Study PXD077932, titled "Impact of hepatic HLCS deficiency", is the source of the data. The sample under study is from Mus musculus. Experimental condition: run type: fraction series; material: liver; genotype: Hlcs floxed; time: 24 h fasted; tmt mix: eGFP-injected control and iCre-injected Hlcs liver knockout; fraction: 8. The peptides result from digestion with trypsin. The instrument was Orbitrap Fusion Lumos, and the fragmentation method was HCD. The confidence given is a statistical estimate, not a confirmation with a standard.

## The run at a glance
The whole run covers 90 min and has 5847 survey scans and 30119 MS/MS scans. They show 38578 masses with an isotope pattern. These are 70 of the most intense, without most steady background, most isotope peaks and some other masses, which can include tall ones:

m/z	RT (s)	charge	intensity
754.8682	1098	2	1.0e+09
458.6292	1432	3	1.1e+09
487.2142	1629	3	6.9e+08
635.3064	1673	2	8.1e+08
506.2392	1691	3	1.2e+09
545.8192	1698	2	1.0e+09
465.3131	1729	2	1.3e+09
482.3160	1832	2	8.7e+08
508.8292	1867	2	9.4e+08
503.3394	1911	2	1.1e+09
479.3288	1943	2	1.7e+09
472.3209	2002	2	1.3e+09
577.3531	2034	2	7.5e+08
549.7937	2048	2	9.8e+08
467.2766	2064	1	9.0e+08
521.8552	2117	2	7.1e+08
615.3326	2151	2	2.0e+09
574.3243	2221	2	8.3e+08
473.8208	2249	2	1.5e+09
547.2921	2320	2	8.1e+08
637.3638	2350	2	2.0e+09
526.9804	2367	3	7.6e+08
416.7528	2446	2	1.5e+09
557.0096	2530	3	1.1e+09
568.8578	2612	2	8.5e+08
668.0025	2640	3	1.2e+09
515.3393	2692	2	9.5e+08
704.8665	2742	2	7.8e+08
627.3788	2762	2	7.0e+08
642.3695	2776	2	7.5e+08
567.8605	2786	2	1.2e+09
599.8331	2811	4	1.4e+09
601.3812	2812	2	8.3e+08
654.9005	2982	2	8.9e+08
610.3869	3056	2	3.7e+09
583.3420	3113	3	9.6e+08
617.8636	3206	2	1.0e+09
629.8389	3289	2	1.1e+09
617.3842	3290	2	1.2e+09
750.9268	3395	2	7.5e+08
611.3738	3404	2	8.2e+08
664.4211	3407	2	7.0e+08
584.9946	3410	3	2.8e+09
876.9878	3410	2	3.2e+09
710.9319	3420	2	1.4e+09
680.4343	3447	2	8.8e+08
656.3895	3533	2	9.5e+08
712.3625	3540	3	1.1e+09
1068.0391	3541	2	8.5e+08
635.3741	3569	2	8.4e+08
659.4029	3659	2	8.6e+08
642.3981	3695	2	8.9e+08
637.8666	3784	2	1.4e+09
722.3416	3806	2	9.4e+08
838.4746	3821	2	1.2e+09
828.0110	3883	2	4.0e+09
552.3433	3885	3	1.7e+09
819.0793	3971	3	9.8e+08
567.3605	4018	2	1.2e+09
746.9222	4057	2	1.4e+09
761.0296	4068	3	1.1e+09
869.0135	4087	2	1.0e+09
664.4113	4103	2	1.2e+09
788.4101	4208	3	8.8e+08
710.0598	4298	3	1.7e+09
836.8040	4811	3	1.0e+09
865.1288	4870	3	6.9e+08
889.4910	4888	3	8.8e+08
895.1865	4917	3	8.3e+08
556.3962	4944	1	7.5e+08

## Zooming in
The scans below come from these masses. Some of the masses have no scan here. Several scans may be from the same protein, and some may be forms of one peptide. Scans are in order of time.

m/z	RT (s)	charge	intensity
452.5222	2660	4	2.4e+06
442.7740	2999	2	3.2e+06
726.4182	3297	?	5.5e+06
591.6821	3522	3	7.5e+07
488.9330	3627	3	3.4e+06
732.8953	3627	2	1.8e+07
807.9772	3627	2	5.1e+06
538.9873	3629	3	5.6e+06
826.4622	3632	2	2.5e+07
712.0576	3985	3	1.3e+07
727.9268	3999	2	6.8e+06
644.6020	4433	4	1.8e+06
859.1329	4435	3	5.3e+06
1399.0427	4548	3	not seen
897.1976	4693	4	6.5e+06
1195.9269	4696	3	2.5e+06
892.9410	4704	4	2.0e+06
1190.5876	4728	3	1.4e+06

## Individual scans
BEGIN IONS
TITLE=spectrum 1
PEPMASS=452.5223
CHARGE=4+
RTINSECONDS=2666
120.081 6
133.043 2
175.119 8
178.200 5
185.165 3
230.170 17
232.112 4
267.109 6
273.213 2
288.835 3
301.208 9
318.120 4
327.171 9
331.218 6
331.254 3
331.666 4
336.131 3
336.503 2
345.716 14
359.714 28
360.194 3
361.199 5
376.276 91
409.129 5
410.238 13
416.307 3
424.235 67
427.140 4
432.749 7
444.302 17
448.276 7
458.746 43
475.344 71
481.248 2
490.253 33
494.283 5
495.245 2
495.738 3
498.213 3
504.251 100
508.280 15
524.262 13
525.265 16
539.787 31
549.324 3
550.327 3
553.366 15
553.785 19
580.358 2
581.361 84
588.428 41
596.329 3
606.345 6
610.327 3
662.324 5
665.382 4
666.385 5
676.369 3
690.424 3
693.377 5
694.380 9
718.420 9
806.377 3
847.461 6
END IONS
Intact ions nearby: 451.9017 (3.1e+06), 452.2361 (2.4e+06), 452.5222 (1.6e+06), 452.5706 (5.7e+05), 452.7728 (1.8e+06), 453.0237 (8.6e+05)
ID: (tmt)-TLHHEC(cam)VILVK(tmt)
Probability: 0.99
Peak labels: imm C(cam) (133.043), whole tag (230.170), internal HE (267.109), b1 (331.218), b6+++ (336.503), b4++ (359.714), y1 (376.276), internal HEC(cam)-H2O (409.129), a2 (416.307), b5++ (424.235), internal HEC(cam) (427.140), b2 (444.302), y2 (475.344), b6-H2O++ (495.245), b6++ (504.251), a3 (553.366), b7++ (553.785), b3 (581.361), y3 (588.428), b8++ (610.327), a4 (690.424), b4 (718.420), b5 (847.461)

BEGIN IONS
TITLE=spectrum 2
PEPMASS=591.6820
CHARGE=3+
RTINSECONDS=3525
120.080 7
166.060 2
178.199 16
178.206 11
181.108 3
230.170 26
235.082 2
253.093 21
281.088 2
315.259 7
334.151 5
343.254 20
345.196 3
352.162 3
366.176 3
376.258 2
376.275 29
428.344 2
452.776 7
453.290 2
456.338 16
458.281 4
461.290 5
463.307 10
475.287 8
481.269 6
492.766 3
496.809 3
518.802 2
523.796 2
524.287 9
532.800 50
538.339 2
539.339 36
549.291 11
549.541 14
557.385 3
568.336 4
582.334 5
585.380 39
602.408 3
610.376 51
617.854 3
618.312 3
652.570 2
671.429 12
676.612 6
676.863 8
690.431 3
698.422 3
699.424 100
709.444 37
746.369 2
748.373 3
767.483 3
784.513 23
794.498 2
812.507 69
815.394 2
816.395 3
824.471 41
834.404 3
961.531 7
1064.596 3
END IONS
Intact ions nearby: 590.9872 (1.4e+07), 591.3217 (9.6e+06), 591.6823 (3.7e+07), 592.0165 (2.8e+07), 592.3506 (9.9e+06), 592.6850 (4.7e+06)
ID: (tmt)-IIENLHDVAYK(tmt)
Probability: 0.99
Peak labels: whole tag (230.170), internal HD (253.093), a1 (315.259), b1 (343.254), internal HDV (352.162), internal LHD (366.176), y1 (376.275), a2 (428.344), b2 (456.338), b6++ (475.287), y6++ (481.269), b7-H2O++ (523.796), b7-NH3++ (524.287), b7++ (532.800), y2 (539.339), a3 (557.385), b8++ (582.334), b3 (585.380), y3 (610.376), b9++ (617.854), a4 (671.429), b4 (699.424), y4 (709.444), a5 (784.513), b5-H2O (794.498), b5 (812.507), y5 (824.471), y6 (961.531), b7 (1064.596)

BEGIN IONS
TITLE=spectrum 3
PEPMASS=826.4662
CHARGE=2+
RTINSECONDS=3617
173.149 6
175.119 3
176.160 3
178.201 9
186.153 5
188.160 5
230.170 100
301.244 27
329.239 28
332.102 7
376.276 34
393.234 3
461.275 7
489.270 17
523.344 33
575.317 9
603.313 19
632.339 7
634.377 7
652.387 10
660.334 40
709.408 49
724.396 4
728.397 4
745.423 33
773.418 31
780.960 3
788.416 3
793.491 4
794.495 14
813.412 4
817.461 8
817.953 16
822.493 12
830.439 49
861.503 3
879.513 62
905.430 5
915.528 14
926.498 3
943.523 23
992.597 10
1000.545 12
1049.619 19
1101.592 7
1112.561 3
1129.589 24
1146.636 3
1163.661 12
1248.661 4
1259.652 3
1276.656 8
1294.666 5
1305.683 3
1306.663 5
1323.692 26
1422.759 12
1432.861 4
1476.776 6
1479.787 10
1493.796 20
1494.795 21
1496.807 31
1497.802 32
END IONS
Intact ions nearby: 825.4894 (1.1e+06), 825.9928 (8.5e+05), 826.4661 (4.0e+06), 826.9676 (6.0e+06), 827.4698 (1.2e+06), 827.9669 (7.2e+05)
ID: (tmt)-VC(cam)NGIGIGEFK(tmt)
Probability: 0.99
Peak labels: whole tag (230.170), a1 (301.244), b1 (329.239), internal C(cam)NG (332.102), y1 (376.276), a2 (461.275), b2 (489.270), y2 (523.344), a3 (575.317), b3 (603.313), a4 (632.339), y3-H2O (634.377), y3 (652.387), b4 (660.334), y4 (709.408), a5 (745.423), b5 (773.418), b6-NH3 (813.412), parent-H2O++ (817.461), parent-NH3++ (817.953), y5 (822.493), b6 (830.439), y6-H2O (861.503), y6 (879.513), a7 (915.528), b7-NH3 (926.498), b7 (943.523), y7 (992.597), b8 (1000.545), y8 (1049.619), a9 (1101.592), b9-NH3 (1112.561), b9 (1129.589), y9-NH3 (1146.636), y9 (1163.661), a10 (1248.661), b10 (1276.656), y10-H2O (1305.683), y10-NH3 (1306.663), y10 (1323.692)

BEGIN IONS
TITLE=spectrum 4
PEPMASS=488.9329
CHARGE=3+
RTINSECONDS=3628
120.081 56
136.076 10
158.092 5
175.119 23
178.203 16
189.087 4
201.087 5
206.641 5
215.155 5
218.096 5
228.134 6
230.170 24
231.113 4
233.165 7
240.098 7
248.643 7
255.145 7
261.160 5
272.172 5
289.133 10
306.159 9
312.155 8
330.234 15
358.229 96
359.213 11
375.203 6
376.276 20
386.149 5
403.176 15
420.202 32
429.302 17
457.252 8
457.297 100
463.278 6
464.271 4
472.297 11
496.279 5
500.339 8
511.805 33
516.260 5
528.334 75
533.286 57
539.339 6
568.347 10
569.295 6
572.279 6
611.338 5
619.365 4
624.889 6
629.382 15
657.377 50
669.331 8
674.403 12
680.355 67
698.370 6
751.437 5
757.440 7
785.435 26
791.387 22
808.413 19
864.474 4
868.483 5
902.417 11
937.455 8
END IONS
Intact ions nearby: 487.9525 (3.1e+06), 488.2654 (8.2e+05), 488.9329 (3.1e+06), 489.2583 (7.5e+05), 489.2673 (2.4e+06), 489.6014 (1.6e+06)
ID: (tmt)-QVAEQFLNMR
Probability: 0.99
Peak labels: imm F (120.081), y1-NH3 (158.092), y1 (175.119), internal AE (201.087), internal LN (228.134), whole tag (230.170), internal FL-CO (233.165), internal FL (261.160), y2-NH3 (289.133), y2 (306.159), a1 (330.234), b1 (358.229), internal FLN (375.203), y3-NH3 (403.176), y3 (420.202), a2 (429.302), b2 (457.297), a3 (500.339), y4-NH3 (516.260), b3 (528.334), y4 (533.286), a4 (629.382), b4 (657.377), y5 (680.355), a5 (757.440), b5 (785.435), y6-NH3 (791.387), y6 (808.413), y7 (937.455)

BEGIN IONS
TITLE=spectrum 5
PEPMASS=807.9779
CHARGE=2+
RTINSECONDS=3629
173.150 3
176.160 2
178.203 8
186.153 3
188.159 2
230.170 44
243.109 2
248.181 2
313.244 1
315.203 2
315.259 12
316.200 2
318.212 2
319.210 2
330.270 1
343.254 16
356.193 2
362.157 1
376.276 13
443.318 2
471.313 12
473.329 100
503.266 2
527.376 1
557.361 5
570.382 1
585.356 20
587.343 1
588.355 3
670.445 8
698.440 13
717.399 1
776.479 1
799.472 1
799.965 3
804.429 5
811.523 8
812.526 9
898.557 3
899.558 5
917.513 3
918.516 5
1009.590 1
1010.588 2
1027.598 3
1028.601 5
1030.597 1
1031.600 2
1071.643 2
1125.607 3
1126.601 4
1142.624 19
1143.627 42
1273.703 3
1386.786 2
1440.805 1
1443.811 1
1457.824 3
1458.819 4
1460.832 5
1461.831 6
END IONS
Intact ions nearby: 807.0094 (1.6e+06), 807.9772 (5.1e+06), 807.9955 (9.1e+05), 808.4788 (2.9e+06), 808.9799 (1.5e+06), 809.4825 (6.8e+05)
ID: (tmt)-IQNILSEDPK(tmt)
Probability: 0.99
Peak labels: whole tag (230.170), internal QN (243.109), a1 (315.259), b1 (343.254), internal QNI (356.193), y1 (376.276), a2 (443.318), b2 (471.313), y2 (473.329), a3 (557.361), b3 (585.356), y3 (588.355), a4 (670.445), b4 (698.440), y4 (717.399), y5 (804.429), b5 (811.523), b6 (898.557), y6 (917.513), b7-H2O (1009.590), b7 (1027.598), y7 (1030.597), b8-NH3 (1125.607), b8 (1142.624)

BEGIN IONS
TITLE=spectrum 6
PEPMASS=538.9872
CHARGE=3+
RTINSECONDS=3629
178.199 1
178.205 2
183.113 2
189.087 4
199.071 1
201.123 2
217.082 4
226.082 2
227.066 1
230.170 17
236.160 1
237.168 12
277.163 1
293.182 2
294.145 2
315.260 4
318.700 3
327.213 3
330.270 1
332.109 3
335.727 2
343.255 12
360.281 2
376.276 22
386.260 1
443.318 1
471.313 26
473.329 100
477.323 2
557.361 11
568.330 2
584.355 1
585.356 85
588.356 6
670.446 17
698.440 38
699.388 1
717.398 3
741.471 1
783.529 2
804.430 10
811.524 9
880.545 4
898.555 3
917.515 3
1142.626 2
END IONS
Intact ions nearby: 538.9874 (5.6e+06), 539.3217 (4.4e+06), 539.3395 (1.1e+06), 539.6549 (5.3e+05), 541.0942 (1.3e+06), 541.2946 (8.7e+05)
Same neutral mass as scan 5, in a different charge state and at about the same time. Recurring here: that scan's b6, b8, y1, y2, y3, y4, y5 and y6.
ID: (tmt)-IQNILSEDPK(tmt)
Probability: 0.99
Peak labels: internal LS-H2O (183.113), internal SE-CO (189.087), internal SE-H2O (199.071), internal LS (201.123), internal SE (217.082), whole tag (230.170), y2++ (237.168), a1 (315.260), internal SED (332.109), b1 (343.255), y1 (376.276), a2 (443.318), b2 (471.313), y2 (473.329), a3 (557.361), b3-NH3 (568.330), b3 (585.356), y3 (588.356), a4 (670.446), b4 (698.440), y4-H2O (699.388), y4 (717.398), a5 (783.529), y5 (804.430), b5 (811.524), b6-H2O (880.545), b6 (898.555), y6 (917.515), b8 (1142.626)

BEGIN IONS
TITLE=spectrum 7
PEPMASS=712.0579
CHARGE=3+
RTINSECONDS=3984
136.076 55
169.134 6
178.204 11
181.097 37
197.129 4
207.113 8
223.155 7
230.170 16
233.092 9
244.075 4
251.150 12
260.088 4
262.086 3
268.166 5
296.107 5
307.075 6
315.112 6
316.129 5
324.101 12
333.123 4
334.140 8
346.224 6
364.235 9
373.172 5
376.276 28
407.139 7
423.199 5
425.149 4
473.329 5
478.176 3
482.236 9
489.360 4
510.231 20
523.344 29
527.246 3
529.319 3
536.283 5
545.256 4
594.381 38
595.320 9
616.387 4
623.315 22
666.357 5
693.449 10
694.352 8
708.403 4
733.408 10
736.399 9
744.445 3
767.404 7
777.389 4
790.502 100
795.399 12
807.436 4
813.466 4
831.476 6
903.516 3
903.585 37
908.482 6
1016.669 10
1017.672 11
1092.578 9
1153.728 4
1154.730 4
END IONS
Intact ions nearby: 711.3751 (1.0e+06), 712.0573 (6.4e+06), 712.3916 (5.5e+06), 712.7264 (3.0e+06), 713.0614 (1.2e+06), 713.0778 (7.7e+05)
ID: YC(cam)TAISGDLHILPVAFK(tmt)
Probability: 0.99
Peak labels: imm Y (136.076), internal PV-CO (169.134), internal PV (197.129), internal LH-CO (223.155), whole tag (230.170), internal C(cam)T-H2O (244.075), internal LH (251.150), internal SGD (260.088), internal C(cam)T (262.086), internal PVA (268.166), a2 (296.107), internal C(cam)TA-H2O (315.112), b2 (324.101), internal C(cam)TA (333.123), internal LHI (364.235), internal ISGD (373.172), y1 (376.276), b3-H2O (407.139), internal GDLH (423.199), b3 (425.149), b4-H2O (478.176), y2 (523.344), y3 (594.381), y4 (693.449), y5 (790.502), y6 (903.585), y7 (1016.669), y7 iso1 (1017.672), y8 (1153.728), y8 iso1 (1154.730)

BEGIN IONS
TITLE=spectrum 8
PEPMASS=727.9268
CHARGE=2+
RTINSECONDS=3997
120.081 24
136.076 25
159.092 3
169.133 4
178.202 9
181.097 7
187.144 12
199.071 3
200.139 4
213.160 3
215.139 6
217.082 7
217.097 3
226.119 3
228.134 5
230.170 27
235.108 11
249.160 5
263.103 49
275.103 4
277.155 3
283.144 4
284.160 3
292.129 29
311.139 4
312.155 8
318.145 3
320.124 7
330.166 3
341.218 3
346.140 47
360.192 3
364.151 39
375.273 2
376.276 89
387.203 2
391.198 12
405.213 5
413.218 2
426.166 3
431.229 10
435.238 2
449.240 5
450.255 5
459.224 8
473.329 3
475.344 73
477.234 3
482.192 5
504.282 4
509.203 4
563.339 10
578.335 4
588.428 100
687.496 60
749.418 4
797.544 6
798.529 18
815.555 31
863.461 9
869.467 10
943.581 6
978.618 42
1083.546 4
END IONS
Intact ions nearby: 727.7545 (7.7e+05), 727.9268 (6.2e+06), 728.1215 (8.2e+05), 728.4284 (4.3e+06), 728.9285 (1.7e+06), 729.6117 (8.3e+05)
ID: FDTIYQVLVK(tmt)
Probability: 0.99
Peak labels: imm F (120.081), imm Y (136.076), internal TI-CO (187.144), internal DT-H2O (199.071), internal QV-CO (200.139), internal VL (213.160), internal TI (215.139), internal DT (217.082), internal QV (228.134), whole tag (230.170), a2 (235.108), internal IY-CO (249.160), b2 (263.103), internal IY (277.155), internal YQ (292.129), internal DTI-H2O (312.155), internal DTI (330.166), internal QVL (341.218), b3-H2O (346.140), b3 (364.151), y1 (376.276), internal YQV (391.198), internal IYQ (405.213), a4 (449.240), b4-H2O (459.224), y2 (475.344), b4 (477.234), internal IYQV (504.282), y3 (588.428), y4 (687.496), y5-NH3 (798.529), y5 (815.555), y6 (978.618)

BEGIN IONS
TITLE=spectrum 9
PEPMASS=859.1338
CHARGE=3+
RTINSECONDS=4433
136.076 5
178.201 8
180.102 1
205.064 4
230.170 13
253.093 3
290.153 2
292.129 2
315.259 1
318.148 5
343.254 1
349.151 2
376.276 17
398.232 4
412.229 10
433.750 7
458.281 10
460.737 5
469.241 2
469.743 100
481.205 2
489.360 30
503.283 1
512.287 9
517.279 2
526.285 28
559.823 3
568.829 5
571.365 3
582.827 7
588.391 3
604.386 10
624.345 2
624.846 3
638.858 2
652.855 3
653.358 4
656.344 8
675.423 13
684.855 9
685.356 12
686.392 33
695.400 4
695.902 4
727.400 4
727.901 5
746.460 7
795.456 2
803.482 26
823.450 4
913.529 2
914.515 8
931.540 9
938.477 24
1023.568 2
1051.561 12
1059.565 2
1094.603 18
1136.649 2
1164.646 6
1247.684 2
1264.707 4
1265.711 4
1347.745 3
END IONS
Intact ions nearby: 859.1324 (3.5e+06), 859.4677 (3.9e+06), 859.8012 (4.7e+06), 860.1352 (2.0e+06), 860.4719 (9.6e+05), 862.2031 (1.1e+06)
ID: (tmt)-IDLDHDLIM(ox)GIYQGAADLK(tmt)
Probability: 0.99
Peak labels: imm Y (136.076), internal M(ox)G (205.064), whole tag (230.170), internal DH (253.093), internal YQ (292.129), a1 (315.259), internal IM(ox)G (318.148), b1 (343.254), internal YQG (349.151), y1 (376.276), b5++ (412.229), b2 (458.281), b6-H2O++ (460.737), b6++ (469.743), internal DLDH (481.205), y2 (489.360), b7-H2O++ (517.279), b7++ (526.285), b3 (571.365), b8++ (582.827), y3 (604.386), y10-NH3++ (624.345), y10-NH3++ iso1 (624.846), b9++ (656.344), y4 (675.423), b10++ (684.855), b10++ iso1 (685.356), b4 (686.392), y5 (746.460), a5 (795.456), y6 (803.482), b5 (823.450), y7-H2O (913.529), y7-NH3 (914.515), y7 (931.540), b6 (938.477), a7 (1023.568), b7 (1051.561), y17++ (1059.565), y8 (1094.603), a8 (1136.649), b8 (1164.646), y10-NH3 (1247.684), y10 (1264.707), y10 iso1 (1265.711), y11-CH4SO (1347.745)

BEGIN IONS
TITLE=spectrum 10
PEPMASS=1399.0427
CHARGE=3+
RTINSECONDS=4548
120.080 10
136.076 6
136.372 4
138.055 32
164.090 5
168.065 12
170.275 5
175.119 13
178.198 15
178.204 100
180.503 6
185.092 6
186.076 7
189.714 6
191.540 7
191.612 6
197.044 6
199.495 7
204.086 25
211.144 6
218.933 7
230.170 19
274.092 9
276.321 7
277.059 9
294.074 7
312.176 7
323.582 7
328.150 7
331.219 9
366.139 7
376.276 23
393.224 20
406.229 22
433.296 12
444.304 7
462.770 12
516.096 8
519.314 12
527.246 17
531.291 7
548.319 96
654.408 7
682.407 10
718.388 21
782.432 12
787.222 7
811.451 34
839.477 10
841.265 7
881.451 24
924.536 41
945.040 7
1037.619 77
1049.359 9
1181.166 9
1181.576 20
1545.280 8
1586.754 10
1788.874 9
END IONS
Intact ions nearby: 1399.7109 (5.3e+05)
ID: (tmt)-TITHELLPSINDIAAIGPESFYATNDHYFADPYLR isolated at M+1
Probability: 0.90
Peak labels: imm F (120.080), imm Y (136.076), y1 (175.119), internal PS (185.092), internal LP (211.144), whole tag (230.170), b1 (331.219), b5++ (406.229), b2 (444.304), b6++ (462.770), b7++ (519.314), internal PSIND (527.246), y4-NH3 (531.291), y4 (548.319), b4 (682.407), b12++ (782.432), b5 (811.451), y7 (881.451), b6 (924.536), b7 (1037.619), y9 (1181.576)

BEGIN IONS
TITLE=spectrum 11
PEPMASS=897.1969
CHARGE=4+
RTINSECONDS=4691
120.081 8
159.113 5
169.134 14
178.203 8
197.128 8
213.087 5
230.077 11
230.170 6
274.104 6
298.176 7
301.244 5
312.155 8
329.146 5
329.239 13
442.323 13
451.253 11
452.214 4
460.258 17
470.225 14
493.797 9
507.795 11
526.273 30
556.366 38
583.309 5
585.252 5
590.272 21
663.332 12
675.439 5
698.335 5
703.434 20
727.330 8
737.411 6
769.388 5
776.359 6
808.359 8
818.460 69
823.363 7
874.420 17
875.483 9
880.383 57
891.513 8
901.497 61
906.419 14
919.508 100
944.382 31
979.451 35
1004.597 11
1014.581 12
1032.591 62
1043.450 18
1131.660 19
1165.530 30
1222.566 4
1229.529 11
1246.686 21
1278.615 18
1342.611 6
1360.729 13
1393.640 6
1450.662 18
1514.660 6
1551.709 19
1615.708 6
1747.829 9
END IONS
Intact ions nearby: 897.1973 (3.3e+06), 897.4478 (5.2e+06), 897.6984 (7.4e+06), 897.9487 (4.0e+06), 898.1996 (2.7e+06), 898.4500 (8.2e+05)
ID: (tmt)-VLNFDTLVDNISVDPVTGDLWVGC(cam)HPNGM(ox)R
Probability: 0.99
Peak labels: imm F (120.081), internal PV-CO (169.134), internal PV (197.128), internal DP (213.087), internal DN (230.077), whole tag (230.170), internal TGD (274.104), internal PVT (298.176), a1 (301.244), internal VDP (312.155), internal VDN (329.146), b1 (329.239), b2 (442.323), internal PVTGD (470.225), y5-CH4SO (526.273), b3 (556.366), internal PVTGDL (583.309), y5 (590.272), y6-CH4SO (663.332), a4 (675.439), b4 (703.434), y6 (727.330), y14-CH4SO++ (776.359), y14++ (808.359), b5 (818.460), y7-CH4SO (823.363), y16-CH4SO++ (874.420), y8-CH4SO (880.383), a6 (891.513), b6-H2O (901.497), y16++ (906.419), b6 (919.508), y8 (944.382), y9-CH4SO (979.451), a7 (1004.597), b7-H2O (1014.581), b7 (1032.591), y9 (1043.450), b8 (1131.660), y10-CH4SO (1165.530), y10 (1229.529), b9 (1246.686), y11-CH4SO (1278.615), y11 (1342.611), b10 (1360.729), y12-CH4SO (1393.640), y13-CH4SO (1450.662), y13 (1514.660), y14-CH4SO (1551.709), y14 (1615.708), y16-CH4SO (1747.829)

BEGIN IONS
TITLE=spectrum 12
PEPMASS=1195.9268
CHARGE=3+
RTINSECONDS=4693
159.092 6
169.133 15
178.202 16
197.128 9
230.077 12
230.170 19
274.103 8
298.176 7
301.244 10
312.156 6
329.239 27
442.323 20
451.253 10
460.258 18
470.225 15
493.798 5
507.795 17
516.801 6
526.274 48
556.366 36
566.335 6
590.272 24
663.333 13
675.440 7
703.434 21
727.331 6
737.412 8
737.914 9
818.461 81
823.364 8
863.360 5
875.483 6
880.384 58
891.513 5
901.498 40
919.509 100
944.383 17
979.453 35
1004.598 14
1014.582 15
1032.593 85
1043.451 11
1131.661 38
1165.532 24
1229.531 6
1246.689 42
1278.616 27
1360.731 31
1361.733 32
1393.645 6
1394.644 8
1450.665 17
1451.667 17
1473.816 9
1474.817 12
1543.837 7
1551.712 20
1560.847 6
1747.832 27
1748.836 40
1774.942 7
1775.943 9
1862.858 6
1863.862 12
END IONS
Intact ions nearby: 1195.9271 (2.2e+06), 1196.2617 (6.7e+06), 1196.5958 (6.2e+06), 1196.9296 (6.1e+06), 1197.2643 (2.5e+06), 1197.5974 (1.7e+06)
Same neutral mass as scan 11, at another charge and at about the same time. Recurring here: that scan's b8, b9, b10, y5, y6, y8, y9 and y10.
ID: (tmt)-VLNFDTLVDNISVDPVTGDLWVGC(cam)HPNGM(ox)R
Probability: 0.99
Peak labels: imm W (159.092), internal PV-CO (169.133), internal PV (197.128), internal DN (230.077), whole tag (230.170), internal TGD (274.103), internal PVT (298.176), a1 (301.244), internal VDP (312.156), b1 (329.239), b2 (442.323), internal PVTGD (470.225), y5-CH4SO (526.274), b3 (556.366), y5 (590.272), y6-CH4SO (663.333), a4 (675.440), b4 (703.434), y6 (727.331), b5 (818.461), y7-CH4SO (823.364), y8-CH4SO (880.384), a6 (891.513), b6-H2O (901.498), b6 (919.509), y8 (944.383), y9-CH4SO (979.453), a7 (1004.598), b7-H2O (1014.582), b7 (1032.593), y9 (1043.451), b8 (1131.661), y10-CH4SO (1165.532), y10 (1229.531), b9 (1246.689), y11-CH4SO (1278.616), b10 (1360.731), b10 iso1 (1361.733), y12-CH4SO (1393.645), y12-CH4SO iso1 (1394.644), y13-CH4SO (1450.665), y13-CH4SO iso1 (1451.667), b11 (1473.816), b11 iso1 (1474.817), y14-CH4SO (1551.712), b12 (1560.847), y16-CH4SO (1747.832), y16-CH4SO iso1 (1748.836), b14 (1774.942), b14 iso1 (1775.943), y17-CH4SO (1862.858), y17-CH4SO iso1 (1863.862)

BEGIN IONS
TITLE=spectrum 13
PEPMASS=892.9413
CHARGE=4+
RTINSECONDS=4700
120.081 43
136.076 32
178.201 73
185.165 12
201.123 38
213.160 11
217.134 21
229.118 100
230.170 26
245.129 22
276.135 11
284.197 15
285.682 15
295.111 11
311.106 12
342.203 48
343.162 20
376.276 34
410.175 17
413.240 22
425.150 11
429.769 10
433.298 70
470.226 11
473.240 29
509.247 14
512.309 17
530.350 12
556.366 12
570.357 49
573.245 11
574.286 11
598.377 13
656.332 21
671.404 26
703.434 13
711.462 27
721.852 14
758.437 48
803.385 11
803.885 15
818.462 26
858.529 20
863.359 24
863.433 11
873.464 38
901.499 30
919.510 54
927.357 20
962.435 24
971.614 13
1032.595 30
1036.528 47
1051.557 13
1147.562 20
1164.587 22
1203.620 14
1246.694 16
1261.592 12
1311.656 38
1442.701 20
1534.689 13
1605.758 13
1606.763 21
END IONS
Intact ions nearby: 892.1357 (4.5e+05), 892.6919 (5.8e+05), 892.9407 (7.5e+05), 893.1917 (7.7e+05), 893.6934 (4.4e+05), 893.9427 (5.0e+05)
ID: (tmt)-VLNFDTLVDNISVDPVTGDLWVGC(cam)HPN(-nh3)GM(ox)R
Probability: 0.35
Peak labels: imm F (120.081), whole tag (230.170), y5-CH4SO (509.247), b3 (556.366), y5 (573.245), b4 (703.434), b5 (818.462), y8-CH4SO (863.359), b6-H2O (901.499), b6 (919.510), y8 (927.357), b7 (1032.595), b9 (1246.694), y11-CH4SO (1261.592), y14-CH4SO (1534.689)

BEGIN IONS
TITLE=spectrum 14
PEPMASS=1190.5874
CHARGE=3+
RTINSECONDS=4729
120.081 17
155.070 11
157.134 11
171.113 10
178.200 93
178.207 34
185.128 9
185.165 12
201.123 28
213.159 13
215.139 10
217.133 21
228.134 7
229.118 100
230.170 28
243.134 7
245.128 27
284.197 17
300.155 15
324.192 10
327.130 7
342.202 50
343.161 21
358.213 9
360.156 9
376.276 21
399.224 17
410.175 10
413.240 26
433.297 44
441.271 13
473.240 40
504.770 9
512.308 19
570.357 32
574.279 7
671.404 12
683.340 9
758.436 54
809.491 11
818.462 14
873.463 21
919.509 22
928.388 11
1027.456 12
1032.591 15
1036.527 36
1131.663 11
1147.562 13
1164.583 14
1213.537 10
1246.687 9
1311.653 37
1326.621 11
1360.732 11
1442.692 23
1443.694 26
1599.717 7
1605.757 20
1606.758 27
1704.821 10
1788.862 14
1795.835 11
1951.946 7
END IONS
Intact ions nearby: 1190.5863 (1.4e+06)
Relative to scan 11, this peptide measures about 16.02 Da lighter. Recurring here: scan 11's b5, b6, b7, b8, b9 and b10. Moved by the same mass: that scan's y10 to 1213.537, y11 to 1326.621, y14 to 1599.717.
ID: (tmt)-VLNFDTLVDNISVDPVTGDLWVGC(cam)HPNGMR
Probability: 0.90
Peak labels: imm F (120.081), whole tag (230.170), y5 (574.279), b5 (818.462), b6 (919.509), y8 (928.388), y9 (1027.456), b7 (1032.591), b8 (1131.663), y10 (1213.537), b9 (1246.687), y11 (1326.621), b10 (1360.732), y14 (1599.717), y16 (1795.835)

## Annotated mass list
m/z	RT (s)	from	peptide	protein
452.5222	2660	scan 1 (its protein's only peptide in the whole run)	(tmt)-TLHHEC(cam)VILVK(tmt)	Nudt5 (rests on one peptide)
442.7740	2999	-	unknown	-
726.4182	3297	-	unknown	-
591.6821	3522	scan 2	(tmt)-IIENLHDVAYK(tmt)	Uqcrc2
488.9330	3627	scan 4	(tmt)-QVAEQFLNMR	Uqcrc2
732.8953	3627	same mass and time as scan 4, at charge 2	(tmt)-QVAEQFLNMR	Uqcrc2
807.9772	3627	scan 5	(tmt)-IQNILSEDPK(tmt)	Pon1
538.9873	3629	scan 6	(tmt)-IQNILSEDPK(tmt)	Pon1
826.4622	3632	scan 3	(tmt)-VC(cam)NGIGIGEFK(tmt)	Egfr
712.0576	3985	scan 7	YC(cam)TAISGDLHILPVAFK(tmt)	Egfr
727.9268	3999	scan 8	FDTIYQVLVK(tmt)	Trim25
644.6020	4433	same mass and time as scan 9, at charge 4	(tmt)-IDLDHDLIM(ox)GIYQGAADLK(tmt)	Trim25
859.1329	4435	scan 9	(tmt)-IDLDHDLIM(ox)GIYQGAADLK(tmt)	Trim25
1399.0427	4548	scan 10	(tmt)-TITHELLPSINDIAAIGPESFYATNDHYFADPYLR isolated at M+1	Pon1
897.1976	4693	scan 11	(tmt)-VLNFDTLVDNISVDPVTGDLWVGC(cam)HPNGM(ox)R	Pon1
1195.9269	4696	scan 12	(tmt)-VLNFDTLVDNISVDPVTGDLWVGC(cam)HPNGM(ox)R	Pon1
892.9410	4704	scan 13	(tmt)-VLNFDTLVDNISVDPVTGDLWVGC(cam)HPN(-nh3)GM(ox)R (only a guess)	Pon1, if the peptide is right
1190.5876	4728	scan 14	(tmt)-VLNFDTLVDNISVDPVTGDLWVGC(cam)HPNGMR	Pon1

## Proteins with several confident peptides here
- Scans 2 and 4: 2 peptides of Cytochrome b-c1 complex subunit 2, mitochondrial (Uqcrc2, Q9DB77). These scans cover residues 173-183 and 232-241 of its 453 residues.
- Scans 3 and 7: 2 peptides of Epidermal growth factor receptor (Egfr, Q01279). These scans cover residues 336-346 and 361-377 of its 1210 residues.
- Scans 5, 6, 10, 11, 12 and 14: 3 peptides of Serum paraoxonase/arylesterase 1 (Pon1, P52430). These scans cover residues 158-192, 261-290 and 307-316 of its 355 residues. Scan 13 may belong here too.
- Scans 8 and 9: 2 peptides of E3 ubiquitin/ISG15 ligase TRIM25 (Trim25, Q61510). These scans cover residues 273-282 and 326-344 of its 634 residues.